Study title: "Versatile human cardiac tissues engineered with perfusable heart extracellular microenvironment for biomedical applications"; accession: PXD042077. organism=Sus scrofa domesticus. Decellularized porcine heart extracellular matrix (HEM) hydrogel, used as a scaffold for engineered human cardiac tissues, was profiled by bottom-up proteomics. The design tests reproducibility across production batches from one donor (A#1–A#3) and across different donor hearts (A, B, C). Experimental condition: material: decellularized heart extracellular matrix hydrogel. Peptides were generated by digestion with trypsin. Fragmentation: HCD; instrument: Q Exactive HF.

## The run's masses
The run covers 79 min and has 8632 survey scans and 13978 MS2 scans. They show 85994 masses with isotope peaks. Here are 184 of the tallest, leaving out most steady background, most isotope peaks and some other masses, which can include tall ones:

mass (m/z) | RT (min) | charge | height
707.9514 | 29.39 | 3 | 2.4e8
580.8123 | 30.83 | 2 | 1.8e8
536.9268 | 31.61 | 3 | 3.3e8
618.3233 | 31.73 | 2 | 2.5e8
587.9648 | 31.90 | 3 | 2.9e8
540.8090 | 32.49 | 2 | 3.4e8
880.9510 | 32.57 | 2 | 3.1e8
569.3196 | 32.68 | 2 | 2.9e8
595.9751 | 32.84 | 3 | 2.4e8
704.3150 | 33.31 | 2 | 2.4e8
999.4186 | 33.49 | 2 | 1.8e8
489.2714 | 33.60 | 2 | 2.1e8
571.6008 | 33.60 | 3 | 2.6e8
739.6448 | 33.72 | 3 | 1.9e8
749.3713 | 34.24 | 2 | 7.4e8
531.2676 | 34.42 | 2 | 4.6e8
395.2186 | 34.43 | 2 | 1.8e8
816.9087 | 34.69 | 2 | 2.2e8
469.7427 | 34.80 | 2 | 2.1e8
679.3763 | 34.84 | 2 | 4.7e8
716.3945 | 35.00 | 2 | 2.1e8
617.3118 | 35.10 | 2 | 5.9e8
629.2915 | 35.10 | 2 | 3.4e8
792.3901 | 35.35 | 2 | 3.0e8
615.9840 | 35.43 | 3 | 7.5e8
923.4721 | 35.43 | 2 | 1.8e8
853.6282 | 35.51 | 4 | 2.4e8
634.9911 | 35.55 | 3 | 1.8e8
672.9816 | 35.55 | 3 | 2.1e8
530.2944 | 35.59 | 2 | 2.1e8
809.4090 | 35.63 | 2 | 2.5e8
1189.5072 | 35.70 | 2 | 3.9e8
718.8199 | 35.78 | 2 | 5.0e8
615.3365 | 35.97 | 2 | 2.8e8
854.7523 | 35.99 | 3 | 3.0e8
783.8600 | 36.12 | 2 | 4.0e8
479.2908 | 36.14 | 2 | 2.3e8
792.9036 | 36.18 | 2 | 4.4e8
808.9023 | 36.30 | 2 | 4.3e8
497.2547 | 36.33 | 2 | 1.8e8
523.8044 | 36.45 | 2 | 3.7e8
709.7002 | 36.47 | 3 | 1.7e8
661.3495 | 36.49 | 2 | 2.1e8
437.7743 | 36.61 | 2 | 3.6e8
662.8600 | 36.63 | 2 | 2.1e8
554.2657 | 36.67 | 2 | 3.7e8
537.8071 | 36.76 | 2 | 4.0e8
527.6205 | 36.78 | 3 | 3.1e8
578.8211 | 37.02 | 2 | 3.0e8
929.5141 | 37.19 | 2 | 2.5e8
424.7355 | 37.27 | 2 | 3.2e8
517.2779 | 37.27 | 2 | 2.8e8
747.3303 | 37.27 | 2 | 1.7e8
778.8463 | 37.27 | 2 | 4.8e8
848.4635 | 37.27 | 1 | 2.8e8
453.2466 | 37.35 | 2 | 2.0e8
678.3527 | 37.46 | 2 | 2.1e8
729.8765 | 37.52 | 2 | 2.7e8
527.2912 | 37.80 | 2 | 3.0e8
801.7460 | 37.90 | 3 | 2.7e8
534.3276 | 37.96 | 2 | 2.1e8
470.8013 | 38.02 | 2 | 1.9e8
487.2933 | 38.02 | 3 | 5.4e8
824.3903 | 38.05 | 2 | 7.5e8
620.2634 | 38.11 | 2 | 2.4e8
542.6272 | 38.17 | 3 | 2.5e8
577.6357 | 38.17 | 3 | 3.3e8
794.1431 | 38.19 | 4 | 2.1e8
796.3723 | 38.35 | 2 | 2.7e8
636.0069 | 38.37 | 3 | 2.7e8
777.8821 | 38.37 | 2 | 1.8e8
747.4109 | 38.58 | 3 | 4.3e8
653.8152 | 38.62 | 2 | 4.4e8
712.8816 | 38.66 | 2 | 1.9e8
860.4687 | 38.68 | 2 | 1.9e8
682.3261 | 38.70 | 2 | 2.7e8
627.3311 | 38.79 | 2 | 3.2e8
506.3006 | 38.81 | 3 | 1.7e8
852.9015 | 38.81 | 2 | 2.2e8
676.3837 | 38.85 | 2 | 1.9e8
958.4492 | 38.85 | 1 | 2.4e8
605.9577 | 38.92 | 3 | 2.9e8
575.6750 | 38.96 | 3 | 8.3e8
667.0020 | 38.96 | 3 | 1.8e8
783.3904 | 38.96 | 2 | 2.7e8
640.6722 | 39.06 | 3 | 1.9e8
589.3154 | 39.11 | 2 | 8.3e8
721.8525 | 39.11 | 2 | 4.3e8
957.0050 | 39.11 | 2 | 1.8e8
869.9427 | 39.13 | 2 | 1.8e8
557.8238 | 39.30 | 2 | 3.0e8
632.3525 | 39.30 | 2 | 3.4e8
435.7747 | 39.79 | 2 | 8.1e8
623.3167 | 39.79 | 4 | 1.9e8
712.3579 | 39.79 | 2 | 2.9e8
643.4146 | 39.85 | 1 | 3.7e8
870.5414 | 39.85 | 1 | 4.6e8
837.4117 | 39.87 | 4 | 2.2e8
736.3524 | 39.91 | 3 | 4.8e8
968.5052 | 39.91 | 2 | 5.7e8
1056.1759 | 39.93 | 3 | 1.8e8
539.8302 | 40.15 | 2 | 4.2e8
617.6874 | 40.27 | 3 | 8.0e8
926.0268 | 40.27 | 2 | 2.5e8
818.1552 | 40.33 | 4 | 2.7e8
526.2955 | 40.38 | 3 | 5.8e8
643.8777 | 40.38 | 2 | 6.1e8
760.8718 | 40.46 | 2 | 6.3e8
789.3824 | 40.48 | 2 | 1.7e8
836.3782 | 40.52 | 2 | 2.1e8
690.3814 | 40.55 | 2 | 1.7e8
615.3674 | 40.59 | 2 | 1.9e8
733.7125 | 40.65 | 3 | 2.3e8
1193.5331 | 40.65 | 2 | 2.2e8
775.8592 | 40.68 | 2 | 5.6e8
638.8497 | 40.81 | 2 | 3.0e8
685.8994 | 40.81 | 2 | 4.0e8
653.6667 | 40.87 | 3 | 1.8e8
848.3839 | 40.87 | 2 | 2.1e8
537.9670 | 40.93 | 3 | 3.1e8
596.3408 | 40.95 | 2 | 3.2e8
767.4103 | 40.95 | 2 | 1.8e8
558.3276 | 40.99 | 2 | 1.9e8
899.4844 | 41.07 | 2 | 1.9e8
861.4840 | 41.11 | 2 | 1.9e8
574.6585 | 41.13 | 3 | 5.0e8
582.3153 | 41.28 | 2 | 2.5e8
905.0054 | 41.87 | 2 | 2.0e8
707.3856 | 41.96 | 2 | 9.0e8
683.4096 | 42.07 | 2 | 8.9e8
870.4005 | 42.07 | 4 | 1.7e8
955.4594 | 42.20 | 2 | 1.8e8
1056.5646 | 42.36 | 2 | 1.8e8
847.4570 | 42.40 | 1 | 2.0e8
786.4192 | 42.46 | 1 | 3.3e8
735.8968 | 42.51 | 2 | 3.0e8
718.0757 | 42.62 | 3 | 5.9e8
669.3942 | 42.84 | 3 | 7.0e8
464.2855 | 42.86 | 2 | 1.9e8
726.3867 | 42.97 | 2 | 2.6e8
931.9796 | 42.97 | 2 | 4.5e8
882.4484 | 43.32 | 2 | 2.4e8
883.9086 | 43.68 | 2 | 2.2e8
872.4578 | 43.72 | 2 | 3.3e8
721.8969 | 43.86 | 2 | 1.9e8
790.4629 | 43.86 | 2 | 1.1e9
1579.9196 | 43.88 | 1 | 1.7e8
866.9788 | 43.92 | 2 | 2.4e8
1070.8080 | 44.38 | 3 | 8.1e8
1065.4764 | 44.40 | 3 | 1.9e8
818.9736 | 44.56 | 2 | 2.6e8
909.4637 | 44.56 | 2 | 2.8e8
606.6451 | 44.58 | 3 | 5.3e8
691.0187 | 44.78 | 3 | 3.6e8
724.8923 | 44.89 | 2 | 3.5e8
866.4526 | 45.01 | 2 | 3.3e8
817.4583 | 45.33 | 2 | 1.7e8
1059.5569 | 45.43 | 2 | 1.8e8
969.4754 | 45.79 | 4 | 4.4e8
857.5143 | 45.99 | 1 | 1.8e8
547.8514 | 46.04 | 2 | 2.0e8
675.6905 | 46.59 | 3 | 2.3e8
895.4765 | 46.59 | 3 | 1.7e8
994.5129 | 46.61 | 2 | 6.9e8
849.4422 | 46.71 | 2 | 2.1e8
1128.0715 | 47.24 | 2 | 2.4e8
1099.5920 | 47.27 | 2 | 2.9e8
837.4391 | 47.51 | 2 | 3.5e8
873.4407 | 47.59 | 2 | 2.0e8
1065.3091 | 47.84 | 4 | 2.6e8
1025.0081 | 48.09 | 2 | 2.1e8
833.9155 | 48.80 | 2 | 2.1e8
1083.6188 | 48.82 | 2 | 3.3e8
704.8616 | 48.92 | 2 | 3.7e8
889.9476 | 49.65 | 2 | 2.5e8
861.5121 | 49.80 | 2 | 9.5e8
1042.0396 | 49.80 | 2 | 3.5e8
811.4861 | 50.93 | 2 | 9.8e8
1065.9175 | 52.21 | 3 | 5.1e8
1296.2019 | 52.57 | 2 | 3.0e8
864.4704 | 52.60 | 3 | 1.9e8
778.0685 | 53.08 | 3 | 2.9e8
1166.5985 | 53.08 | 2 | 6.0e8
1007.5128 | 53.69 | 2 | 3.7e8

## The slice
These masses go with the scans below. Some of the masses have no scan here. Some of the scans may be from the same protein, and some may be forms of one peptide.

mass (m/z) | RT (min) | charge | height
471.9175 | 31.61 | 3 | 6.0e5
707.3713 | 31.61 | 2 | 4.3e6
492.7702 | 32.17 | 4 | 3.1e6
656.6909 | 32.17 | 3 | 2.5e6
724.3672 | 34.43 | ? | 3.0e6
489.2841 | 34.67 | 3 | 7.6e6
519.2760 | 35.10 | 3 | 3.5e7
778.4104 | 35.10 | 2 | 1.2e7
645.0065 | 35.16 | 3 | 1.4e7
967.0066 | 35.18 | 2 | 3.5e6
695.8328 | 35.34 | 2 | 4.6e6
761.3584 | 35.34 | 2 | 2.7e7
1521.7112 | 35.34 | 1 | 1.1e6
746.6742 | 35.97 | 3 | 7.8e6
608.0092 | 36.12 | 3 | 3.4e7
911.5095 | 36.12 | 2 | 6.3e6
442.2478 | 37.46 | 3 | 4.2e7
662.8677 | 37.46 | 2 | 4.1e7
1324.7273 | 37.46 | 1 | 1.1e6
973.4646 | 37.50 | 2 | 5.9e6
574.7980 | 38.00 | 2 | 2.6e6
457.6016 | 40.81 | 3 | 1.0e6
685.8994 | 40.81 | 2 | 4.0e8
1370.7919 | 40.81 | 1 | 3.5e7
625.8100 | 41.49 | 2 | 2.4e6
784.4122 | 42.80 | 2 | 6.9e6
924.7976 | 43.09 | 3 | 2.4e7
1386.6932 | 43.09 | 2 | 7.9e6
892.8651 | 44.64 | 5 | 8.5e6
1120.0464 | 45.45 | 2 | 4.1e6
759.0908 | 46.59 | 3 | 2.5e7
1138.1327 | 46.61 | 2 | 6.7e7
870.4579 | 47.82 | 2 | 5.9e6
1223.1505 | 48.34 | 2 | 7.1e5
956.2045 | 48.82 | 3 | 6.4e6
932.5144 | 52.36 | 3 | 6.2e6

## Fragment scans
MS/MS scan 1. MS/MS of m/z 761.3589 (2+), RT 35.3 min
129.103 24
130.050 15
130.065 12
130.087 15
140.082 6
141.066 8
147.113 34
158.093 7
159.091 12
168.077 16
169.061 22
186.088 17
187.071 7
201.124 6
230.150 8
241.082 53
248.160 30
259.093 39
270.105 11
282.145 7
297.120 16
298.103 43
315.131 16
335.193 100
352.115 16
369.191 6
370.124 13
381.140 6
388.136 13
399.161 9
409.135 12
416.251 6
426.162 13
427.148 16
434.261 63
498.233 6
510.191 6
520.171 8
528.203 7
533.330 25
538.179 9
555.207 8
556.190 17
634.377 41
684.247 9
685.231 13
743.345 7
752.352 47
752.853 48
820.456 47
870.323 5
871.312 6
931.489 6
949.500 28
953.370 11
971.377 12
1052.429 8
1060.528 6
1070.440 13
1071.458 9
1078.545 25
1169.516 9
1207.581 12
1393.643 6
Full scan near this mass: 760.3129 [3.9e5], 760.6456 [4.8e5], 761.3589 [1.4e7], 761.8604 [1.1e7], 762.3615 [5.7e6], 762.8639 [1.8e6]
Interpretation: QGEEEEWTVVSTK (0.99)
Peaks accounted for: 129.103 = y1-H2O, 130.087 = y1-NH3, 147.113 = y1, 158.093 = a2, 159.091 = imm(W), 168.077 = b2-H2O, 169.061 = b2-NH3, 186.088 = b2, 187.071 = int(GE), 201.124 = int(TV), 230.150 = y2-H2O, 241.082 = int(EE-H2O), 248.160 = y2, 259.093 = int(EE), 297.120 = b3-H2O, 298.103 = b3-NH3, 315.131 = b3, 335.193 = y3, 370.124 = int(EEE-H2O), 388.136 = int(EEE), 416.251 = y4-H2O, 426.162 = b4-H2O, 427.148 = b4-NH3, 434.261 = y4, 533.330 = y5, 555.207 = b5-H2O, 556.190 = b5-NH3, 634.377 = y6, 684.247 = b6-H2O, 685.231 = b6-NH3, 752.352 = parent-H2O++, 752.853 = parent-H2O++ 13C, 820.456 = y7, 870.323 = b7-H2O, 871.312 = b7-NH3, 931.489 = y8-H2O, 949.500 = y8, 971.377 = b8-H2O, 1060.528 = y9-H2O, 1070.440 = b9-H2O, 1078.545 = y9, 1169.516 = b10-H2O, 1207.581 = y10, 1393.643 = y12

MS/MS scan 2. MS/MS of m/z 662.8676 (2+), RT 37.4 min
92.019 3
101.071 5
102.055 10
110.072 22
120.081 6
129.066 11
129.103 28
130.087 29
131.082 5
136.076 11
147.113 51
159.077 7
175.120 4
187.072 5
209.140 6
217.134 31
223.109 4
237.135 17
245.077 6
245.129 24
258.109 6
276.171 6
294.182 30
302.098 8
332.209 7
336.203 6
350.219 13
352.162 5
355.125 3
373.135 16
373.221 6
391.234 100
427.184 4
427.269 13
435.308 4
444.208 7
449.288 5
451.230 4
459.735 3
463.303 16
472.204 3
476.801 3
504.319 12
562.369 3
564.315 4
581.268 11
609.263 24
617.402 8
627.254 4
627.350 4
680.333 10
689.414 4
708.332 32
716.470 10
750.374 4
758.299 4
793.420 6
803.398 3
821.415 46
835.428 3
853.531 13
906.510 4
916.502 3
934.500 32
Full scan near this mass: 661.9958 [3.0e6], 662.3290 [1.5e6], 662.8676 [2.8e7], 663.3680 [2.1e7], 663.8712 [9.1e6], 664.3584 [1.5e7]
Interpretation: AGEDVHVLIPFK (0.99)
Peaks accounted for: 101.071 = a2, 102.055 = imm(E), 110.072 = imm(H), 120.081 = imm(F), 129.066 = b2, 129.103 = y1-H2O, 130.087 = y1-NH3, 147.113 = y1, 159.077 = int(GE-CO), 187.072 = int(GE), 209.140 = int(VH-CO), 217.134 = int(PF-CO), 237.135 = int(VH), 245.077 = int(ED), 245.129 = int(PF), 258.109 = b3, 276.171 = y2-H2O, 294.182 = y2, 302.098 = int(GED), 336.203 = int(VHV), 350.219 = int(HVL), 352.162 = int(DVH), 355.125 = b4-H2O, 373.135 = b4, 373.221 = y3-H2O, 391.234 = y3, 427.269 = y7++, 444.208 = a5, 449.288 = int(VHVL), 451.230 = int(DVHV), 463.303 = int(HVLI), 472.204 = b5, 476.801 = y8++, 504.319 = y4, 581.268 = a6, 609.263 = b6, 617.402 = y5, 627.350 = y11++, 680.333 = a7, 708.332 = b7, 716.470 = y6, 793.420 = a8, 803.398 = b8-H2O, 821.415 = b8, 853.531 = y7, 906.510 = a9, 934.500 = b9

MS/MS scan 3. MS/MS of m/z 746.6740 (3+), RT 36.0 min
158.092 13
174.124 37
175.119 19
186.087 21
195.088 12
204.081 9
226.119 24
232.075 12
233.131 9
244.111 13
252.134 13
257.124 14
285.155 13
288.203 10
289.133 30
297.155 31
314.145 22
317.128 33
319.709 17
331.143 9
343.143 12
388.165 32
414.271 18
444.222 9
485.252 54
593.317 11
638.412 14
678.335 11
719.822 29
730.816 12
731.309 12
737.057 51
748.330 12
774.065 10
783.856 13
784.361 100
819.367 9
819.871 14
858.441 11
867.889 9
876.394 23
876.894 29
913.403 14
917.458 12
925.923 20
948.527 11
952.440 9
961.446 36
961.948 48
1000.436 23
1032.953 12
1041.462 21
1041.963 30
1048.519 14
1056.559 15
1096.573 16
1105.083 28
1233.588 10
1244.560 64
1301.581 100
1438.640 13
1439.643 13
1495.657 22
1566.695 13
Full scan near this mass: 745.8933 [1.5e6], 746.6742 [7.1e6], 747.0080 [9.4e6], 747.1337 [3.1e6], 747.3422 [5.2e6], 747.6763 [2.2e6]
Interpretation: (+57.02)-VC(+57.02)AVNAAGHGPFSEPSDFYR (0.70); else something unlisted (0.30)
Peaks accounted for: 158.092 = y1-NH3, 175.119 = y1, 186.087 = int(NA), 195.088 = int(GH), 204.081 = int(C(+57.02)A-CO), 232.075 = int(C(+57.02)A), 257.124 = int(NAA), 285.155 = int(AVN), 289.133 = a2, 314.145 = int(NAAG), 317.128 = b2, 331.143 = int(C(+57.02)AV), 388.165 = b3, 485.252 = y3, 719.822 = y12++, 748.330 = y13++, 783.856 = y14++, 784.361 = y6, 819.367 = y15++, 819.871 = b16++, 876.394 = y16++, 876.894 = y16++ 13C, 913.403 = y7, 925.923 = y17++, 952.440 = y18-H2O++, 961.446 = y18++, 961.948 = y18++ 13C, 1000.436 = y8, 1032.953 = y19-NH3++, 1041.462 = y19++, 1041.963 = y19++ 13C, 1244.560 = y10, 1301.581 = y11, 1438.640 = y12, 1439.643 = y12 13C, 1495.657 = y13, 1566.695 = y14

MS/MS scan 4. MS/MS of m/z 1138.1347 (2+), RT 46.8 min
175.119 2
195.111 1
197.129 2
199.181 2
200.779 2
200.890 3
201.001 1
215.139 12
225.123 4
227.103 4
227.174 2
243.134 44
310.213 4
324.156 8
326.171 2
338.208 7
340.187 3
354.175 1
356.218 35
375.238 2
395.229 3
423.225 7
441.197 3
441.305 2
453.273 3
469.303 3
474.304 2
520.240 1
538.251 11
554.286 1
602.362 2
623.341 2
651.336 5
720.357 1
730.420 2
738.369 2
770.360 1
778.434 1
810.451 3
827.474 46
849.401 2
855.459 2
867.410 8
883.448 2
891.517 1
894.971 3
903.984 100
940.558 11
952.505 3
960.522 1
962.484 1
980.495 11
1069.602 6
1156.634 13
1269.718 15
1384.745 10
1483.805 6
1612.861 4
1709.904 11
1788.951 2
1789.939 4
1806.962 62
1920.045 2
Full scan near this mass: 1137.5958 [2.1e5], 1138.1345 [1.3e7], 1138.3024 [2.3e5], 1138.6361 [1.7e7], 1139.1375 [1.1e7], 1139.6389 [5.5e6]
Interpretation: ELIIPPEVDLSEIPGAQVTVR (0.99)
Peaks accounted for: 175.119 = y1, 195.111 = int(PP), 199.181 = int(LI-CO), 215.139 = a2, 225.123 = b2-H2O, 227.103 = int(PE), 227.174 = int(LI), 243.134 = b2, 324.156 = int(PPE), 326.171 = int(PEV), 338.208 = b3-H2O, 340.187 = int(EIP), 354.175 = int(PGAQ), 356.218 = b3, 375.238 = y3, 423.225 = int(PPEV), 441.197 = int(PEVD), 441.305 = a4, 469.303 = b4, 474.304 = y4, 538.251 = int(PPEVD), 554.286 = int(PEVDL), 602.362 = y5, 651.336 = int(PPEVDL), 730.420 = y7, 810.451 = y8-NH3, 827.474 = y8, 855.459 = y16++, 891.517 = b8, 894.971 = y17-H2O++, 903.984 = y17++, 940.558 = y9, 960.522 = y18++, 1069.602 = y10, 1156.634 = y11, 1269.718 = y12, 1384.745 = y13, 1483.805 = y14, 1612.861 = y15, 1709.904 = y16, 1788.951 = y17-H2O, 1789.939 = y17-NH3, 1806.962 = y17, 1920.045 = y18

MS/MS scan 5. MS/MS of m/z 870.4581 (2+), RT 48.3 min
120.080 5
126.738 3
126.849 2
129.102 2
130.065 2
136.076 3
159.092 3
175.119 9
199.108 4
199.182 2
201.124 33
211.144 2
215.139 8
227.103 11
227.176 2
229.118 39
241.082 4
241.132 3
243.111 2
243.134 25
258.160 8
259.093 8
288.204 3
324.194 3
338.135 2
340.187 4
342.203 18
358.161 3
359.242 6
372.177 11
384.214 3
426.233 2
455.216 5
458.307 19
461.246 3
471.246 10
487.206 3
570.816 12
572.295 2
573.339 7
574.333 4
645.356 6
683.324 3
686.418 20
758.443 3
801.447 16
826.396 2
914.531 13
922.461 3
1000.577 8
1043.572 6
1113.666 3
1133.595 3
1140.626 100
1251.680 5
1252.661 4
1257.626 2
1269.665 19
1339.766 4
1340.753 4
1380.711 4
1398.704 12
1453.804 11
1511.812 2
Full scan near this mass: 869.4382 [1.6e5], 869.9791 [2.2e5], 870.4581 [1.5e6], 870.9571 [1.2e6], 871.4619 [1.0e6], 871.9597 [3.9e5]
Interpretation: DILEEPEIDLDVALR (0.99)
Peaks accounted for: 175.119 = y1, 199.108 = int(EP-CO), 199.182 = int(IL-CO), 201.124 = a2, 215.139 = int(LE-CO), 227.103 = int(EP), 227.176 = int(IL), 229.118 = b2, 241.082 = int(EE-H2O), 243.134 = int(LE), 259.093 = int(EE), 288.204 = y2, 324.194 = b3-H2O, 340.187 = int(PEI), 342.203 = b3, 358.161 = int(EID), 359.242 = y3, 372.177 = int(LEE), 455.216 = int(PEID), 458.307 = y4, 471.246 = b4, 570.816 = y10++, 573.339 = y5, 683.324 = int(PEIDLD), 686.418 = y6, 801.447 = y7, 914.531 = y8, 1043.572 = y9, 1140.626 = y10, 1252.661 = y11-NH3, 1269.665 = y11, 1380.711 = y12-H2O, 1398.704 = y12, 1511.812 = y13
Another precursor seems to contribute: WVGGPEIELIAIATGGR, charge 2, m/z 869.98; its peaks: 461.246 = y5, 574.333 = y6, 1000.577 = y10, 1113.666 = y11, 1339.766 = y13, 1453.804 = y15

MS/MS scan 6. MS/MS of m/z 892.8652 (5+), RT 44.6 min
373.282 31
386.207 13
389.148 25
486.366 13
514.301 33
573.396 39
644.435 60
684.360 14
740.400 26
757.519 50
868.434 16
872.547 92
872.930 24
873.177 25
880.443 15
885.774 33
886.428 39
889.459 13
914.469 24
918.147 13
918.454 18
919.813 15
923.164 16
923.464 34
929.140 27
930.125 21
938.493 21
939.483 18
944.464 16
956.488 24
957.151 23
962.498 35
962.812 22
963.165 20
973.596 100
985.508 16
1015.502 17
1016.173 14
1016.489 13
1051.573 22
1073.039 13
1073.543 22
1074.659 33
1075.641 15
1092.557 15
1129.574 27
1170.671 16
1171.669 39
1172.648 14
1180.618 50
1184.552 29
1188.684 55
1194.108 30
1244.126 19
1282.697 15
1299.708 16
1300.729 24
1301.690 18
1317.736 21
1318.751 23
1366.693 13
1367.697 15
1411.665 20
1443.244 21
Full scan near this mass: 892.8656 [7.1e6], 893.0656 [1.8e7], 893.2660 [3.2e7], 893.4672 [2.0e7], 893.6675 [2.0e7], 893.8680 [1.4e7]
Interpretation: AGISGKPEPTIEWYKDDKELQTNALVC(+57.02)VENTTDLASILIK (0.99)
Peaks accounted for: 373.282 = y3, 386.207 = b5, 389.148 = int(C(+57.02)VE), 486.366 = y4, 514.301 = b6, 573.396 = y5, 644.435 = y6, 740.400 = b8, 757.519 = y7, 872.547 = y8, 889.459 = parent-NH3^5, 929.140 = b25+++, 938.493 = b10, 944.464 = b17++, 973.596 = y9, 1015.502 = b27+++, 1051.573 = b11, 1073.039 = b19++, 1073.543 = b19++ 13C, 1074.659 = y10, 1129.574 = b20++, 1170.671 = y11-H2O, 1171.669 = y11-NH3, 1180.618 = b12, 1188.684 = y11, 1244.126 = b22++, 1299.708 = y12-H2O, 1317.736 = y12, 1366.693 = b13, 1367.697 = b13 13C

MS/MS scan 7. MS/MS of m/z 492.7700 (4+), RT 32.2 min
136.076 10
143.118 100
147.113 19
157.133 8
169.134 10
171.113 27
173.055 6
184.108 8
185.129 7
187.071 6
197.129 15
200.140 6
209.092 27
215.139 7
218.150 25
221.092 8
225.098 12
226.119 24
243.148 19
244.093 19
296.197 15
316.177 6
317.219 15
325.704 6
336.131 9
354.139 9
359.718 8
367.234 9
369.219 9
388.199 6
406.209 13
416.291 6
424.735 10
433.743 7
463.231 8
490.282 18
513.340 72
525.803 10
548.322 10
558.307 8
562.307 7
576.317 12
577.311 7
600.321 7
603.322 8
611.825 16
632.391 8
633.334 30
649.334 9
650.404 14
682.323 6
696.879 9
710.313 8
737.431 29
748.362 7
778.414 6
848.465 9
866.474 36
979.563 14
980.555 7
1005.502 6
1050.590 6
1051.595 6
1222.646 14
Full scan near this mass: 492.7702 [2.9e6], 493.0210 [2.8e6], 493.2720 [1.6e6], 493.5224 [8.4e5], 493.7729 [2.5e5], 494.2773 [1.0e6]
Interpretation: AVNKYGIGDALESHPVVAK (0.99)
Peaks accounted for: 136.076 = imm(Y), 143.118 = a2, 147.113 = y1, 157.133 = int(AL-CO), 169.134 = int(PV-CO), 171.113 = b2, 173.055 = int(GD), 185.129 = int(AL), 187.071 = int(DA), 197.129 = int(PV), 200.140 = y2-H2O, 218.150 = y2, 221.092 = int(YG), 225.098 = int(SH), 243.148 = int(NK), 244.093 = int(GDA), 296.197 = int(PVV), 317.219 = y3, 325.704 = y6++, 336.131 = int(ESH-H2O), 354.139 = int(ESH), 367.234 = int(PVVA), 369.219 = y7++, 406.209 = int(NKY), 416.291 = y4, 424.735 = y8-H2O++, 433.743 = y8++, 463.231 = int(NKYG), 490.282 = y9++, 513.340 = y5, 525.803 = y10++, 548.322 = a5, 558.307 = b5-H2O, 576.317 = b5, 611.825 = y12++, 633.334 = b6, 650.404 = y6, 696.879 = y14++, 737.431 = y7, 778.414 = y15++, 848.465 = y8-H2O, 866.474 = y8, 979.563 = y9, 1050.590 = y10, 1051.595 = y10 13C, 1222.646 = y12

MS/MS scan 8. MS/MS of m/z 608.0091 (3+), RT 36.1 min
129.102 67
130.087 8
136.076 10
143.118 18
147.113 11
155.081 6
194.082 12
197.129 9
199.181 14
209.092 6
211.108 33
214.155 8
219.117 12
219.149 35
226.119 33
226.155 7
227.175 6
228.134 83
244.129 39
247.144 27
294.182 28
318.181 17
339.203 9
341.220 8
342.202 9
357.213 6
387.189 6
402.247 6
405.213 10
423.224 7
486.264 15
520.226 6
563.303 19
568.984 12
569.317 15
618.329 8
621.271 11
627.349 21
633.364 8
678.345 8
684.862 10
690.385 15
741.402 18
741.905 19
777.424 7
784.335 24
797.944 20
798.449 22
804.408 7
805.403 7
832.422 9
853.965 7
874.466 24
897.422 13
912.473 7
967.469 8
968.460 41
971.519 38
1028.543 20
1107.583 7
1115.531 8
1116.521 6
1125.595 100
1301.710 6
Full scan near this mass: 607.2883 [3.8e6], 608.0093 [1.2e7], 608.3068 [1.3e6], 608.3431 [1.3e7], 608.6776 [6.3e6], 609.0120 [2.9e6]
Interpretation: VQILDKPGPPSGPIEFK (0.99)
Peaks accounted for: 129.102 = y1-H2O, 130.087 = y1-NH3, 147.113 = y1, 155.081 = int(PG), 199.181 = int(IL-CO), 211.108 = b2-NH3, 226.155 = int(KP), 227.175 = int(IL), 228.134 = b2, 244.129 = int(DK), 294.182 = y2, 341.220 = b3, 342.202 = int(ILD), 357.213 = int(LDK), 405.213 = y3-H2O, 423.224 = y3, 486.264 = y9++, 563.303 = y11++, 627.349 = y12++, 633.364 = y5, 684.862 = y13++, 690.385 = y6, 741.402 = y14++, 741.905 = y14++ 13C, 777.424 = y7, 797.944 = y15++, 798.449 = y15++ 13C, 874.466 = y8, 971.519 = y9, 1028.543 = y10, 1107.583 = y11-H2O, 1125.595 = y11

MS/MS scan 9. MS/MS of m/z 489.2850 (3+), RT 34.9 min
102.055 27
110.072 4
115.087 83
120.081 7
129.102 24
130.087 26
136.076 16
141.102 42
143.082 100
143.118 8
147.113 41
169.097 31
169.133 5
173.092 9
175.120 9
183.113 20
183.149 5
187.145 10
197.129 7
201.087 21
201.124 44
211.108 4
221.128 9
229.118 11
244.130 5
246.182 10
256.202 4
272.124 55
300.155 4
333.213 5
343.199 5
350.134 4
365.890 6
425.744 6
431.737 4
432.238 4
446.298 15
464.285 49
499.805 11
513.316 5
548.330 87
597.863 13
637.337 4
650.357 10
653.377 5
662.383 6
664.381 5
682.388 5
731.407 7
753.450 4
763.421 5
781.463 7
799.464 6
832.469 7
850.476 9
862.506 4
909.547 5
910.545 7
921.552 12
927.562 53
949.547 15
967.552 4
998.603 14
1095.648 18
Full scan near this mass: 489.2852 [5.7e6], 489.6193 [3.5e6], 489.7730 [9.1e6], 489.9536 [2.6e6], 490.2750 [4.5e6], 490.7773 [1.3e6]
Interpretation: AAEVPAPIRDLSVK (0.99)
Peaks accounted for: 102.055 = imm(E), 115.087 = a2, 129.102 = y1-H2O, 130.087 = y1-NH3, 141.102 = int(PA-CO), 143.082 = b2, 147.113 = y1, 169.097 = int(PA), 169.133 = int(VP-CO), 173.092 = int(AE-CO), 183.113 = int(LS-H2O), 197.129 = int(VP), 201.087 = int(AE), 201.124 = int(LS), 211.108 = int(EV-H2O), 229.118 = int(EV), 244.130 = a3, 246.182 = y2, 272.124 = b3, 300.155 = int(AEV), 333.213 = y3, 446.298 = y4, 464.285 = y8++, 499.805 = y9++, 548.330 = y10++, 597.863 = y11++, 653.377 = y12-H2O++, 662.383 = y12++, 682.388 = int(PIRDLS), 731.407 = b8-H2O, 909.547 = y8-H2O, 910.545 = y8-NH3, 927.562 = y8, 998.603 = y9, 1095.648 = y10

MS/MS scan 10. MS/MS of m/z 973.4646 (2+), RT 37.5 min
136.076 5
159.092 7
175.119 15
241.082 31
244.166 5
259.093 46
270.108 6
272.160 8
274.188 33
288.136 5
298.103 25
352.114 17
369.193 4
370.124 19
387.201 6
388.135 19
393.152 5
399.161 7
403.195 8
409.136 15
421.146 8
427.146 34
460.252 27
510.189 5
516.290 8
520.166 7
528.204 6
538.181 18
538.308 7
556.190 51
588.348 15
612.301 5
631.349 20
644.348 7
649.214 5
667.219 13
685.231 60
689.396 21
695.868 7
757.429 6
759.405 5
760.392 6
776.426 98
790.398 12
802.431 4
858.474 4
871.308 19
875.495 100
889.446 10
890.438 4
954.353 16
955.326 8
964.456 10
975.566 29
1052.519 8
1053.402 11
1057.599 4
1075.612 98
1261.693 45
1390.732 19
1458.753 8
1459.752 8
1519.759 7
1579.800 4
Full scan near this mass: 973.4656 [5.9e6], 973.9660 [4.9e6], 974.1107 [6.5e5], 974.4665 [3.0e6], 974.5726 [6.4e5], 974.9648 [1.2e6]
Interpretation: (-17.03)-QGEEEEWTVVSTKGEVR (0.99)
Peaks accounted for: 159.092 = imm(W), 175.119 = y1, 241.082 = int(EE-H2O), 259.093 = int(EE), 270.108 = a3, 274.188 = y2, 288.136 = int(WT), 298.103 = b3, 369.193 = int(WTV-H2O), 370.124 = int(EEE-H2O), 387.201 = int(WTV), 388.135 = int(EEE), 409.136 = b4-H2O, 427.146 = b4, 460.252 = y4, 538.181 = b5-H2O, 538.308 = y10++, 556.190 = b5, 588.348 = y5, 631.349 = y11++, 667.219 = b6-H2O, 685.231 = b6, 689.396 = y6, 695.868 = y12++, 759.405 = y7-NH3, 760.392 = y13++, 776.426 = y7, 858.474 = y8-NH3, 871.308 = b7, 875.495 = y8, 954.353 = b8-H2O, 955.326 = b8-NH3, 964.456 = parent-H2O++, 1057.599 = y10-H2O, 1075.612 = y10, 1261.693 = y11, 1390.732 = y12

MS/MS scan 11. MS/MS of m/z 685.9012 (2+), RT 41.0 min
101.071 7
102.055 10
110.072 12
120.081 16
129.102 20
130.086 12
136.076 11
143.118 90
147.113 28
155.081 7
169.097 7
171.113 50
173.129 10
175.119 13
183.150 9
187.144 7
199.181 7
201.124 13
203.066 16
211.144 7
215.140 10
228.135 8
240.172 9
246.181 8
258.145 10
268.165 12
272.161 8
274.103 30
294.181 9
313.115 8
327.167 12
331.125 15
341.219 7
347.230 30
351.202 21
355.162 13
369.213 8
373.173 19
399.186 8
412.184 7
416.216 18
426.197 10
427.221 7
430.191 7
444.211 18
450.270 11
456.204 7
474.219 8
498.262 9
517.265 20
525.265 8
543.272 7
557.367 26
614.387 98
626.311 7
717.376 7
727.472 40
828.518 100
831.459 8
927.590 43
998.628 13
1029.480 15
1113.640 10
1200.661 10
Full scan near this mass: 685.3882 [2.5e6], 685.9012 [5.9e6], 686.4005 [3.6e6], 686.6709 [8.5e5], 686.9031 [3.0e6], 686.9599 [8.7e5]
Interpretation: GLSDAVTIGPITVK (0.99)
Peaks accounted for: 129.102 = y1-H2O, 130.086 = y1-NH3, 143.118 = a2, 147.113 = y1, 155.081 = int(GP), 171.113 = b2, 173.129 = int(LS-CO), 183.150 = int(PI-CO), 187.144 = int(TI-CO), 201.124 = int(LS), 203.066 = int(SD), 211.144 = int(PI), 215.140 = int(TI), 246.181 = y2, 258.145 = b3, 268.165 = int(IGP), 272.161 = int(AVT), 274.103 = int(SDA), 347.230 = y3, 355.162 = b4-H2O, 369.213 = int(TIGP), 373.173 = b4, 416.216 = a5, 426.197 = b5-H2O, 444.211 = b5, 525.265 = b6-H2O, 557.367 = y5, 614.387 = y6, 626.311 = b7-H2O, 727.472 = y7, 828.518 = y8, 927.590 = y9, 998.628 = y10

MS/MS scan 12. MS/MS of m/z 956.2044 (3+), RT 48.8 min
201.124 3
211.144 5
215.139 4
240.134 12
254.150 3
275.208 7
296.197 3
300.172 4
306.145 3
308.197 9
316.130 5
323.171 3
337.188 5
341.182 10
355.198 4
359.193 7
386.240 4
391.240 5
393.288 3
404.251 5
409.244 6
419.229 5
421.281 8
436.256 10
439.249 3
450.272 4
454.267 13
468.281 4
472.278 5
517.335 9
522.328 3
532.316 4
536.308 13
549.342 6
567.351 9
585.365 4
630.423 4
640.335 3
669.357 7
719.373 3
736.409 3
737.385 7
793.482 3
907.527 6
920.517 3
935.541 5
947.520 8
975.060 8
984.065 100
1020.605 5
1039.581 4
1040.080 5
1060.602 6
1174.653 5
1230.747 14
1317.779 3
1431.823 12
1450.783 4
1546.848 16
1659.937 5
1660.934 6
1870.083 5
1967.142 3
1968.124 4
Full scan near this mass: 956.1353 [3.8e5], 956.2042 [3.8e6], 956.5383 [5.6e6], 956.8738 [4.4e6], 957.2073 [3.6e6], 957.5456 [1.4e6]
Interpretation: GTVTLLWEPPLIDGGSPIINYIIEKK (0.99)
Peaks accounted for: 201.124 = int(TV), 211.144 = int(PL), 215.139 = int(TL), 240.134 = b3-H2O, 275.208 = y2, 300.172 = int(LW), 308.197 = int(PPL), 316.130 = int(WE), 341.182 = b4-H2O, 355.198 = int(GSPI), 359.193 = b4, 386.240 = y3-H2O, 404.251 = y3, 421.281 = int(PPLI), 454.267 = y7++, 472.278 = b5, 517.335 = y4, 536.308 = int(PPLID), 567.351 = y9++, 585.365 = b6, 630.423 = y5, 793.482 = y6, 907.527 = y7, 935.541 = y17++, 975.060 = y18-H2O++, 984.065 = y18++, 1020.605 = y8, 1039.581 = y19-H2O++, 1040.080 = y19-NH3++, 1230.747 = y10, 1317.779 = y11, 1431.823 = y13, 1546.848 = y14, 1659.937 = y15, 1660.934 = y15 13C, 1870.083 = y17

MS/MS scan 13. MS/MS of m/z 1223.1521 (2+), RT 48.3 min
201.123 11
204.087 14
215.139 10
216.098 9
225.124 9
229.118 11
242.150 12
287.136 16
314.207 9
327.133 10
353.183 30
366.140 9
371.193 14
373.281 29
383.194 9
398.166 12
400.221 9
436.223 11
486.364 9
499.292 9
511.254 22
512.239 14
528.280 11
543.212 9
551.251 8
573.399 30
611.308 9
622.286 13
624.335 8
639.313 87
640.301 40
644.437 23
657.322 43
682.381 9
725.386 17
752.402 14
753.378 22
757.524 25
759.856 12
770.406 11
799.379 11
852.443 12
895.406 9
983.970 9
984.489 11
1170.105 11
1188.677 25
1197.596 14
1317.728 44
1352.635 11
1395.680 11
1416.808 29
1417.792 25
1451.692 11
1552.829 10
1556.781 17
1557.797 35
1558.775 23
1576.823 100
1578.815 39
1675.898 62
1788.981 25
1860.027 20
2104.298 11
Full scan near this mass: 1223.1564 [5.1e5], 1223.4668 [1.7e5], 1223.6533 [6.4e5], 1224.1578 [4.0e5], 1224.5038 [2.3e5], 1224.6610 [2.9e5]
Relative to scan 6, the neutral mass is about 2015.00 Da lighter. Shared peaks include that scan's y3, y4, y5, y6, y7, y11 and y12.
Interpretation: ELQTNALVC(+57.02)VENTTDLASILIK (0.99)
Peaks accounted for: 201.123 = int(SI), 215.139 = a2, 216.098 = int(TN), 225.124 = b2-H2O, 229.118 = int(VE), 242.150 = int(LQ), 287.136 = int(TNA), 314.207 = int(SIL), 353.183 = b3-H2O, 371.193 = b3, 373.281 = y3, 400.221 = int(TNAL), 486.364 = y4, 573.399 = y5, 639.313 = b6-H2O, 640.301 = b6-NH3, 644.437 = y6, 657.322 = b6, 752.402 = b7-H2O, 753.378 = b7-NH3, 757.524 = y7, 770.406 = b7, 852.443 = b8-NH3, 1188.677 = y11, 1317.728 = y12, 1416.808 = y13, 1576.823 = y14, 1675.898 = y15, 1788.981 = y16, 1860.027 = y17

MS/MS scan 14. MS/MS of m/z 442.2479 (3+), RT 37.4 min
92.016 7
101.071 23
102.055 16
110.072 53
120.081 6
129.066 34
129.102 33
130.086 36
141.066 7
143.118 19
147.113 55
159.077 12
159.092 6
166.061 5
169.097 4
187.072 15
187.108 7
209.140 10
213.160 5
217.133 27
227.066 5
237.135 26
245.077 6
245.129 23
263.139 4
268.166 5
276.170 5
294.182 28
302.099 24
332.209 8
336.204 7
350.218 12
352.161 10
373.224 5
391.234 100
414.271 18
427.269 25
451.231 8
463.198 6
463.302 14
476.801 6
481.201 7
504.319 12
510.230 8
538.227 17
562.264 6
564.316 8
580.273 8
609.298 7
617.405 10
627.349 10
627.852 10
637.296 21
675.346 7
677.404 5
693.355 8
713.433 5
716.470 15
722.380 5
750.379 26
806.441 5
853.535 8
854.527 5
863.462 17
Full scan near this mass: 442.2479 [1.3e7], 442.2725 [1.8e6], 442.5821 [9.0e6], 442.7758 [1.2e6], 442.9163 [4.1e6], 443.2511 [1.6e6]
Same neutral mass as scan 2, at another charge and at about the same time. Recurring here: that scan's y3, y4, y5, y6, y7, y7++, y8++ and y11++.
Interpretation: AGEDVHVLIPFK (0.99)
Peaks accounted for: 101.071 = a2, 102.055 = imm(E), 110.072 = imm(H), 120.081 = imm(F), 129.066 = b2, 129.102 = y1-H2O, 130.086 = y1-NH3, 147.113 = y1, 159.077 = int(GE-CO), 187.072 = int(GE), 209.140 = int(VH-CO), 213.160 = int(VL), 217.133 = int(PF-CO), 227.066 = int(ED-H2O), 237.135 = int(VH), 245.077 = int(ED), 245.129 = int(PF), 276.170 = y2-H2O, 294.182 = y2, 302.099 = int(GED), 336.204 = int(VHV), 350.218 = int(HVL), 352.161 = int(DVH), 373.224 = y3-H2O, 391.234 = y3, 427.269 = y7++, 451.231 = int(DVHV), 463.302 = int(HVLI), 476.801 = y8++, 481.201 = int(EDVH), 504.319 = y4, 617.405 = y5, 627.349 = y11++, 627.852 = y11++ 13C, 716.470 = y6, 853.535 = y7

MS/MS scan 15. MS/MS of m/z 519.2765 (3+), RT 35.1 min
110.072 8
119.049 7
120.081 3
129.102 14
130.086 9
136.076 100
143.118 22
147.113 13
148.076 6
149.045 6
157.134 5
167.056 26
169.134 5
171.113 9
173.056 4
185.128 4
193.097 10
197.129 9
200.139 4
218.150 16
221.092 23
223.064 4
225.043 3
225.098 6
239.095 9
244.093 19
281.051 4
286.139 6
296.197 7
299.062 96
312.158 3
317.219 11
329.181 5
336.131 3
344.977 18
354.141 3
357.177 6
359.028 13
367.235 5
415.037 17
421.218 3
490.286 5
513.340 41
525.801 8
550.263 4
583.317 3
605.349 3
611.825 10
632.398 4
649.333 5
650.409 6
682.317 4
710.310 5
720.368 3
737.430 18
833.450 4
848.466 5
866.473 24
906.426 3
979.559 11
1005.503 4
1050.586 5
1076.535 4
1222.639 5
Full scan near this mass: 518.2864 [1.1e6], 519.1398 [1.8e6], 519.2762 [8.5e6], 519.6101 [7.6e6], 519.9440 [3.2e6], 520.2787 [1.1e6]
Against scan 7, the neutral mass is about 412.24 Da lighter. Recurring here: that scan's y7, y8, y9, y9++, y10, y10++, y12 and y12++. Moved by the same mass: that scan's b6 to 221.092 (b2 here).
Interpretation: YGIGDALESHPVVAK (0.99)
Peaks accounted for: 110.072 = imm(H), 129.102 = y1-H2O, 130.086 = y1-NH3, 136.076 = imm(Y), 143.118 = int(GI-CO), 147.113 = y1, 157.134 = int(AL-CO), 169.134 = int(PV-CO), 171.113 = int(GI), 173.056 = int(GD), 185.128 = int(AL), 193.097 = a2, 197.129 = int(PV), 200.139 = y2-H2O, 218.150 = y2, 221.092 = b2, 225.098 = int(SH), 244.093 = int(GDA), 286.139 = int(IGD), 296.197 = int(PVV), 317.219 = y3, 336.131 = int(ESH-H2O), 354.141 = int(ESH), 357.177 = int(IGDA), 367.235 = int(PVVA), 421.218 = int(SHPV), 490.286 = y9++, 513.340 = y5, 525.801 = y10++, 583.317 = y11++, 611.825 = y12++, 737.430 = y7, 848.466 = y8-H2O, 866.473 = y8, 906.426 = b9, 979.559 = y9, 1050.586 = y10, 1222.639 = y12

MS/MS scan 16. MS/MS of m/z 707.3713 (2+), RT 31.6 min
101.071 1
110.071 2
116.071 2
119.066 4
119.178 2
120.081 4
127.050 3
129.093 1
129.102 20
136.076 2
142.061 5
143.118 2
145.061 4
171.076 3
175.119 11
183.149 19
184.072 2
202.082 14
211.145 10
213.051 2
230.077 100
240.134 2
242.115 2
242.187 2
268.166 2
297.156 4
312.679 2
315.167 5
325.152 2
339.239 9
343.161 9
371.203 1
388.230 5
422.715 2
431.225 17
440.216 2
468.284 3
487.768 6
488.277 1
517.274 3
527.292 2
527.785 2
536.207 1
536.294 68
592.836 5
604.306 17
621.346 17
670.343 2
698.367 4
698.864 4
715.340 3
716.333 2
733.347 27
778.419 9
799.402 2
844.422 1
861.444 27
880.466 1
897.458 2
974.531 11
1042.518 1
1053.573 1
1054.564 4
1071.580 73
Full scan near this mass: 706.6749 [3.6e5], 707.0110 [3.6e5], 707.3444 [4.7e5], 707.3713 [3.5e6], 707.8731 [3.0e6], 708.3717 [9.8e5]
Interpretation: (+57.02)-DGLPLKESENVR (0.85); else something unlisted (0.15)
Peaks accounted for: 145.061 = a1, 175.119 = y1, 183.149 = int(LP-CO), 202.082 = a2, 211.145 = int(LP), 230.077 = b2, 242.187 = int(LK), 268.166 = int(GLP), 315.167 = a3, 325.152 = b3-H2O, 339.239 = int(PLK), 343.161 = b3, 371.203 = y3-NH3, 388.230 = y3, 422.715 = y7-NH3++, 431.225 = y7++, 440.216 = b4, 468.284 = int(PLKE), 487.768 = y8++, 517.274 = y4, 527.292 = y9-H2O++, 527.785 = y9-NH3++, 536.294 = y9++, 592.836 = y10++, 604.306 = y5, 621.346 = y11++, 698.367 = parent-H2O++, 698.864 = parent-NH3++, 715.340 = y6-H2O, 733.347 = y6, 844.422 = y7-NH3, 861.444 = y7, 974.531 = y8, 1053.573 = y9-H2O, 1054.564 = y9-NH3, 1071.580 = y9

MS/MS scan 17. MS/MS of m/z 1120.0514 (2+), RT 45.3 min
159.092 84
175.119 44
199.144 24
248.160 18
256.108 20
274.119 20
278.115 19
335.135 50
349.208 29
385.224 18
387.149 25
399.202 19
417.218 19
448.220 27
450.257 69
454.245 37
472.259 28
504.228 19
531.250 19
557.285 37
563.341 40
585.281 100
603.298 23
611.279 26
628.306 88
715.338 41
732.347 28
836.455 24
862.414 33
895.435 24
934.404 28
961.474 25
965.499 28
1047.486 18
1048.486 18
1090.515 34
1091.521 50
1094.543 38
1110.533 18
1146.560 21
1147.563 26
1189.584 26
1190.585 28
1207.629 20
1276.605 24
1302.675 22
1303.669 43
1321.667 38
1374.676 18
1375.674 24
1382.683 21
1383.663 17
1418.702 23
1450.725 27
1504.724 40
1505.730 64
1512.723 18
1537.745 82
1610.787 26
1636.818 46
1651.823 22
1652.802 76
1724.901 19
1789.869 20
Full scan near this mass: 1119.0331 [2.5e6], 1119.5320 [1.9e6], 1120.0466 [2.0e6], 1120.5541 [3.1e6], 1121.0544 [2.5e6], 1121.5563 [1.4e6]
Interpretation: VVWSMVSENLEEC(+57.02)IITTTK (0.99)
Peaks accounted for: 159.092 = imm(W), 199.144 = b2, 248.160 = y2, 256.108 = int(WS-H2O), 274.119 = int(WS), 349.208 = y3, 385.224 = b3, 450.257 = y4, 454.245 = b4-H2O, 472.259 = b4, 504.228 = int(VWSM), 563.341 = y5, 585.281 = b5-H2O, 603.298 = b5, 836.455 = y7, 965.499 = y8, 1094.543 = y9, 1207.629 = y10, 1303.669 = y11-H2O, 1321.667 = y11, 1450.725 = y12, 1537.745 = y13, 1636.818 = y14, 1789.869 = b15

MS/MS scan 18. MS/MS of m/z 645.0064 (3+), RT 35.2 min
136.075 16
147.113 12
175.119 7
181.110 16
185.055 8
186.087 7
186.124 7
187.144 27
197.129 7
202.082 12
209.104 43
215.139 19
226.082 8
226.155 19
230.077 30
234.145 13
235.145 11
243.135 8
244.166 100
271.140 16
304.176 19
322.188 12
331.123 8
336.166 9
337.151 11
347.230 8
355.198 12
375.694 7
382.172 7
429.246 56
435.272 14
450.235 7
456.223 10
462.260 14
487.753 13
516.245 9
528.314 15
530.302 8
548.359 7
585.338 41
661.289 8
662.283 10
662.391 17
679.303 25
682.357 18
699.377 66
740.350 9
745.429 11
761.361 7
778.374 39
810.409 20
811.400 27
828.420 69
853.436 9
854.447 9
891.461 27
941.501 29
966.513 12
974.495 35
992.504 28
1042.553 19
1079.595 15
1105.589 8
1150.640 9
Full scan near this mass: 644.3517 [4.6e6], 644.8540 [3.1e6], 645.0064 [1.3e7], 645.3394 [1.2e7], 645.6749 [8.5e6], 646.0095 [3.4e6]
Interpretation: NDTGKYVLTIENGVGQPK (0.99)
Peaks accounted for: 136.075 = imm(Y), 147.113 = y1, 186.087 = int(GQ), 186.124 = int(GK), 187.144 = int(LT-CO), 197.129 = int(LT-H2O), 202.082 = a2, 215.139 = int(LT), 226.155 = y2-H2O, 230.077 = b2, 243.135 = int(IE), 244.166 = y2, 271.140 = int(NGV), 331.123 = b3, 355.198 = y3-NH3, 429.246 = y4, 450.235 = int(TGKY), 487.753 = b9-H2O++, 516.245 = b5, 528.314 = y5, 585.338 = y6, 661.289 = b6-H2O, 662.283 = b6-NH3, 679.303 = b6, 682.357 = y7-NH3, 699.377 = y7, 778.374 = b7, 810.409 = y8-H2O, 811.400 = y8-NH3, 828.420 = y8, 891.461 = b8, 941.501 = y9, 974.495 = b9-H2O, 992.504 = b9, 1042.553 = y10, 1105.589 = b10

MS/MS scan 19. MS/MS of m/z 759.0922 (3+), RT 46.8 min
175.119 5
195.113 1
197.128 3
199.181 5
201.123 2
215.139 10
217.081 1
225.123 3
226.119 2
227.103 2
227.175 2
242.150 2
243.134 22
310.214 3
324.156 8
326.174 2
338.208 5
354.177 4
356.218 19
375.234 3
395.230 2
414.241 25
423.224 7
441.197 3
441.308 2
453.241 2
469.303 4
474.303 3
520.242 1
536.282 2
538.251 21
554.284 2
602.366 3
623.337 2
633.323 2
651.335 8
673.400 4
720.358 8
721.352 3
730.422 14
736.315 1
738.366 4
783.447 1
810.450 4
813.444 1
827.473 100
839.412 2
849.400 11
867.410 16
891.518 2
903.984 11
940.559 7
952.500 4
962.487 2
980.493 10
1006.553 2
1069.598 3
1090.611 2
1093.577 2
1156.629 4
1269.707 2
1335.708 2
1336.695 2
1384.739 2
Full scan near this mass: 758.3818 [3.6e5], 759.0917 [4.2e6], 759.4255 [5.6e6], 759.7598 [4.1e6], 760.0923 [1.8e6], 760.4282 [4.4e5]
Same neutral mass as scan 4, in a different charge state and at about the same time. Recurring here: scan 4's y7, y8, y9, y10, y11, y12, y13 and y17++.
Interpretation: ELIIPPEVDLSEIPGAQVTVR (0.99)
Peaks accounted for: 175.119 = y1, 195.113 = int(PP), 199.181 = int(LI-CO), 201.123 = int(LS), 215.139 = a2, 217.081 = int(SE), 225.123 = b2-H2O, 226.119 = int(PGA), 227.103 = int(PE), 227.175 = int(LI), 243.134 = b2, 324.156 = int(PPE), 326.174 = int(PEV), 338.208 = b3-H2O, 354.177 = int(PGAQ), 356.218 = b3, 375.234 = y3, 414.241 = y8++, 423.224 = int(PPEV), 441.197 = int(PEVD), 441.308 = a4, 469.303 = b4, 474.303 = y4, 538.251 = int(PPEVD), 554.284 = int(PEVDL), 602.366 = y5, 651.335 = int(PPEVDL), 673.400 = y6, 730.422 = y7, 810.450 = y8-NH3, 827.473 = y8, 891.518 = b8, 903.984 = y17++, 940.559 = y9, 1006.553 = b9, 1069.598 = y10, 1156.629 = y11, 1269.707 = y12, 1335.708 = b12, 1384.739 = y13

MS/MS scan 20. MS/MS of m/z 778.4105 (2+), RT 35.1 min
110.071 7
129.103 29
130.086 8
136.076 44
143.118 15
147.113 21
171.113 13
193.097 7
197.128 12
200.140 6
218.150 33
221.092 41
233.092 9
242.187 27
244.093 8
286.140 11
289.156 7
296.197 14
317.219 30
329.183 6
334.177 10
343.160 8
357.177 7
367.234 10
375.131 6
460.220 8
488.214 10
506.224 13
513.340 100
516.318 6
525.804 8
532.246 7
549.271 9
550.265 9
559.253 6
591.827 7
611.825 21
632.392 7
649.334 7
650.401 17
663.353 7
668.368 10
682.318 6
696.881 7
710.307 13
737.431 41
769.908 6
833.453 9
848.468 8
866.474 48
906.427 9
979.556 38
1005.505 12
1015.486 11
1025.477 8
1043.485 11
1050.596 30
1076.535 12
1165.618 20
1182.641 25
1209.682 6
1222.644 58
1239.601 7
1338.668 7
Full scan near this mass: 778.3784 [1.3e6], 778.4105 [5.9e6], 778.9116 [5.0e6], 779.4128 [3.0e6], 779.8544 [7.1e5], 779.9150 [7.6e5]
Same neutral mass as scan 15, at another charge and at about the same time. Recurring here: scan 15's y5, y7, y8, y9, y10, y10++, y12 and y12++.
Interpretation: YGIGDALESHPVVAK (0.99)
Peaks accounted for: 110.071 = imm(H), 129.103 = y1-H2O, 130.086 = y1-NH3, 136.076 = imm(Y), 143.118 = int(GI-CO), 147.113 = y1, 171.113 = int(GI), 193.097 = a2, 197.128 = int(PV), 200.140 = y2-H2O, 218.150 = y2, 221.092 = b2, 244.093 = int(GDA), 286.140 = int(IGD), 296.197 = int(PVV), 317.219 = y3, 334.177 = b3, 343.160 = int(GIGD), 357.177 = int(IGDA), 367.234 = int(PVVA), 488.214 = b5-H2O, 506.224 = b5, 513.340 = y5, 525.804 = y10++, 559.253 = b6-H2O, 611.825 = y12++, 650.401 = y6, 668.368 = y13++, 696.881 = y14++, 737.431 = y7, 848.468 = y8-H2O, 866.474 = y8, 906.427 = b9, 979.556 = y9, 1015.486 = a10, 1025.477 = b10-H2O, 1043.485 = b10, 1050.596 = y10, 1165.618 = y11, 1222.644 = y12, 1239.601 = b12, 1338.668 = b13

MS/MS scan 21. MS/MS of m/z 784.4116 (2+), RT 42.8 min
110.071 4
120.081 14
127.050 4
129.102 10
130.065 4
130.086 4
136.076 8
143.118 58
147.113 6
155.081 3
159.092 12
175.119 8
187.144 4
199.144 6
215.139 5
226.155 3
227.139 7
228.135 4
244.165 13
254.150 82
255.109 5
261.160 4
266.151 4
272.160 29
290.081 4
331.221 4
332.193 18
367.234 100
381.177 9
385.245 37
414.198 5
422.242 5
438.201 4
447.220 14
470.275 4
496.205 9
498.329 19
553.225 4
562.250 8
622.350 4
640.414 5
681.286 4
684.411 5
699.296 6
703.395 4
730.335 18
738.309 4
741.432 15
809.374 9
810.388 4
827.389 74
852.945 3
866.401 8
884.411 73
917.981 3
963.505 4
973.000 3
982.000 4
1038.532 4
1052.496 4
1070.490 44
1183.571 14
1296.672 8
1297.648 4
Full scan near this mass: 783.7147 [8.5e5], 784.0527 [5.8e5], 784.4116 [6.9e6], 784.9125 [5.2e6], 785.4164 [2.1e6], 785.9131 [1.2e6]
Interpretation: (+57.02)-ITLLWGPPADDGGAK (0.70); else something unlisted (0.30)
Peaks accounted for: 129.102 = y1-H2O, 130.086 = y1-NH3, 143.118 = a1, 147.113 = y1, 155.081 = int(GP), 159.092 = imm(W), 187.144 = int(TL-CO), 215.139 = int(TL), 244.165 = a2, 254.150 = b2-H2O, 266.151 = int(PPA), 272.160 = b2, 332.193 = y4, 367.234 = b3-H2O, 381.177 = int(PPAD), 385.245 = b3, 414.198 = y9++, 447.220 = y5, 470.275 = int(LLWG), 496.205 = int(PPADD), 498.329 = b4, 553.225 = int(PPADDG), 562.250 = y6, 684.411 = b5, 730.335 = y8, 741.432 = b6, 809.374 = y9-H2O, 827.389 = y9, 866.401 = y10-H2O, 884.411 = y10, 1070.490 = y11, 1183.571 = y12

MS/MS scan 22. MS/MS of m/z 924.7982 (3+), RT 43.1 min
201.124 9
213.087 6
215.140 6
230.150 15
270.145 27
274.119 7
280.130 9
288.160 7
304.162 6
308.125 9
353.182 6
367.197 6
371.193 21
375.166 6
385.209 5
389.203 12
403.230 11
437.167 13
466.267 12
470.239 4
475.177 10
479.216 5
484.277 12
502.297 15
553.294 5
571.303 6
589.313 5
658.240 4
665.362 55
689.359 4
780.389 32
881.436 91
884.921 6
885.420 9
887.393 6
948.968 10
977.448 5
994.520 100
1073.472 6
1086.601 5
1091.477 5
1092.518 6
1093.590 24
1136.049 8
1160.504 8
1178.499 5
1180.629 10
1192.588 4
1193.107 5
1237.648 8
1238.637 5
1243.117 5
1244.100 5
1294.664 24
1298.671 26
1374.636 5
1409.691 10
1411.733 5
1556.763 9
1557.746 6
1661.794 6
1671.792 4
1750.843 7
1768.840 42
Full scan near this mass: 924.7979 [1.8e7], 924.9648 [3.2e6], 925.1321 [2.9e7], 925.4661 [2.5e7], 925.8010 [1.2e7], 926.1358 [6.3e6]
Interpretation: TSVTLSWTKPDFDGGSVITDYVVER (0.99)
Peaks accounted for: 201.124 = int(VT), 213.087 = int(PD), 215.140 = int(TL), 230.150 = int(TK), 270.145 = b3-H2O, 274.119 = int(SW), 304.162 = y2, 371.193 = b4-H2O, 375.166 = int(SWT), 389.203 = b4, 403.230 = y3, 479.216 = int(TDYV), 484.277 = b5-H2O, 571.303 = b6-H2O, 589.313 = b6, 665.362 = y5, 780.389 = y6, 881.436 = y7, 884.921 = y16++, 885.420 = y16++ 13C, 948.968 = y17++, 994.520 = y8, 1093.590 = y9, 1136.049 = b21++, 1180.629 = y10, 1192.588 = y21++, 1237.648 = y11, 1243.117 = y22++, 1294.664 = y12, 1409.691 = y13, 1556.763 = y14, 1661.794 = b16-H2O, 1671.792 = y15, 1750.843 = y16-H2O, 1768.840 = y16

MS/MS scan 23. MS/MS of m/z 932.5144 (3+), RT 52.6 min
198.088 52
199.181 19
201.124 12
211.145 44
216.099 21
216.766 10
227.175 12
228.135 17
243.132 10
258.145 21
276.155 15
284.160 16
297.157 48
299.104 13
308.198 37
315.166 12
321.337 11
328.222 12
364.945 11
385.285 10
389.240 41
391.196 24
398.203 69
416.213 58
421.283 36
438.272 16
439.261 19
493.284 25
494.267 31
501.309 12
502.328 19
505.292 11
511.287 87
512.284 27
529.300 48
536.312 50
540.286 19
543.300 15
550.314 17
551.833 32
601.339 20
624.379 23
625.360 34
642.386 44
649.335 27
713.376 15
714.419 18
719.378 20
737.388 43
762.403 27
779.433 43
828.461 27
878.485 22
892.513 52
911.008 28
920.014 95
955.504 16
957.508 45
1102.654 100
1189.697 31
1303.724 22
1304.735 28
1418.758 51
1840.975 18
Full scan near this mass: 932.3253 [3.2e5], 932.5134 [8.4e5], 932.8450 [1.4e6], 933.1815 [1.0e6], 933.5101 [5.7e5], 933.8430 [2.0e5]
Interpretation: (+57.02)-GTVTLLWEPPLIDGGSPIINYIIEK (0.75); else something unlisted (0.25)
Peaks accounted for: 198.088 = b2-H2O, 199.181 = int(LL-CO), 201.124 = int(TV), 211.145 = int(PL), 216.099 = b2, 227.175 = int(LL), 228.135 = int(IN), 243.132 = int(IE), 258.145 = y2-H2O, 276.155 = y2, 297.157 = b3-H2O, 308.198 = int(PPL), 315.166 = b3, 328.222 = int(TLL), 389.240 = y3, 391.196 = int(INY), 398.203 = b4-H2O, 416.213 = b4, 421.283 = int(PPLI), 438.272 = int(PIIN), 501.309 = a5, 502.328 = y4, 511.287 = b5-H2O, 529.300 = b5, 536.312 = int(PPLID), 551.833 = y9++, 601.339 = int(PIINY), 624.379 = b6-H2O, 642.386 = b6, 714.419 = int(PIINYI), 762.403 = y6-NH3, 779.433 = y6, 828.461 = b7, 892.513 = y7, 911.008 = y17-H2O++, 920.014 = y17++, 957.508 = b8, 1102.654 = y9, 1189.697 = y10, 1303.724 = y12, 1304.735 = y12 13C, 1418.758 = y13

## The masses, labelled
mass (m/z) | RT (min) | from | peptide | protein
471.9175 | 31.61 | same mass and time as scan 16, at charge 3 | (+57.02)-DGLPLKESENVR | Titin (A0A8D0P1X1)
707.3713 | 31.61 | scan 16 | (+57.02)-DGLPLKESENVR | Titin (A0A8D0P1X1)
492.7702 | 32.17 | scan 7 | AVNKYGIGDALESHPVVAK | Titin (A0A8D0P1X1)
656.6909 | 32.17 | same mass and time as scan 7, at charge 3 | AVNKYGIGDALESHPVVAK | Titin (A0A8D0P1X1)
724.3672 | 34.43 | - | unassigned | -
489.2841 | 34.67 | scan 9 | AAEVPAPIRDLSVK | Titin (A0A8D0P1X1)
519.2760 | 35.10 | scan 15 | YGIGDALESHPVVAK | Titin (A0A8D0P1X1)
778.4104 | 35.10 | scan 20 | YGIGDALESHPVVAK | Titin (A0A8D0P1X1)
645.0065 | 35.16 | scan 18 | NDTGKYVLTIENGVGQPK | Titin (A0A8D0P1X1)
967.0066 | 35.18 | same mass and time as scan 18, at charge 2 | NDTGKYVLTIENGVGQPK | Titin (A0A8D0P1X1)
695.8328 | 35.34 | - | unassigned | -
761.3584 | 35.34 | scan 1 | QGEEEEWTVVSTK | Titin (A0A8D0P1X1)
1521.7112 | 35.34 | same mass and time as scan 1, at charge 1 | QGEEEEWTVVSTK | Titin (A0A8D0P1X1)
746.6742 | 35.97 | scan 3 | (+57.02)-VC(+57.02)AVNAAGHGPFSEPSDFYR (uncertain) | Titin (A0A8D0P1X1), if the peptide is right
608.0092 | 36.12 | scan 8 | VQILDKPGPPSGPIEFK | Titin (A0A8D0P1X1)
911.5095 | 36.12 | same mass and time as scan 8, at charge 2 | VQILDKPGPPSGPIEFK | Titin (A0A8D0P1X1)
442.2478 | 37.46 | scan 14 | AGEDVHVLIPFK | Titin (A0A8D0P1X1)
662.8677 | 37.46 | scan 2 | AGEDVHVLIPFK | Titin (A0A8D0P1X1)
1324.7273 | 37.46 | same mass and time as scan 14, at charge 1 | AGEDVHVLIPFK | Titin (A0A8D0P1X1)
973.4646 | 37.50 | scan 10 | (-17.03)-QGEEEEWTVVSTKGEVR | Titin (A0A8D0P1X1)
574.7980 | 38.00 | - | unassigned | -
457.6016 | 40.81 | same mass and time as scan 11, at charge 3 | GLSDAVTIGPITVK | Titin (A0A8D0P1X1)
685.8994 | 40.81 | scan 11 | GLSDAVTIGPITVK | Titin (A0A8D0P1X1)
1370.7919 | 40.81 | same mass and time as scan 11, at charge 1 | GLSDAVTIGPITVK | Titin (A0A8D0P1X1)
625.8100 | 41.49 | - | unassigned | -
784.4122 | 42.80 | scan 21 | (+57.02)-ITLLWGPPADDGGAK (uncertain) | Titin (A0A8D0P1X1), if the peptide is right
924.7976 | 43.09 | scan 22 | TSVTLSWTKPDFDGGSVITDYVVER | Titin (A0A8D0P1X1)
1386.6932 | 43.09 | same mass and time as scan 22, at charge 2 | TSVTLSWTKPDFDGGSVITDYVVER | Titin (A0A8D0P1X1)
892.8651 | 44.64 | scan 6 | AGISGKPEPTIEWYKDDKELQTNALVC(+57.02)VENTTDLASILIK | Titin (A0A8D0P1X1)
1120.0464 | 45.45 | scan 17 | VVWSMVSENLEEC(+57.02)IITTTK | Titin (A0A8D0P1X1)
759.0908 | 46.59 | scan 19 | ELIIPPEVDLSEIPGAQVTVR | Titin (A0A8D0P1X1)
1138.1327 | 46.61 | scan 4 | ELIIPPEVDLSEIPGAQVTVR | Titin (A0A8D0P1X1)
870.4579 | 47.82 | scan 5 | DILEEPEIDLDVALR | Titin (A0A8D0P1X1)
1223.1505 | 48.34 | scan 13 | ELQTNALVC(+57.02)VENTTDLASILIK | Titin (A0A8D0P1X1)
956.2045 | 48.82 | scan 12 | GTVTLLWEPPLIDGGSPIINYIIEKK | Titin (A0A8D0P1X1)
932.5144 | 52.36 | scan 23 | (+57.02)-GTVTLLWEPPLIDGGSPIINYIIEK (uncertain) | Titin (A0A8D0P1X1), if the peptide is right

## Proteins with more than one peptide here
- Scans 1, 2, 4, 5, 6, 7, 8, 9, 10, 11, 12, 13, 14, 15, 16, 17, 18, 19, 20 and 22: 17 peptides of Titin (A0A8D0P1X1). These scans cover residues 20502-20541, 20568-20584, 20619-20637, 20650-20668, 20815-20831, 20872-20886, 20893-20904, 20945-20962, 20988-21013, 21067-21080, 21085-21109, 21150-21184 and 21208-21219 of its 27034 residues. Scans 3, 21 and 23 may belong here too.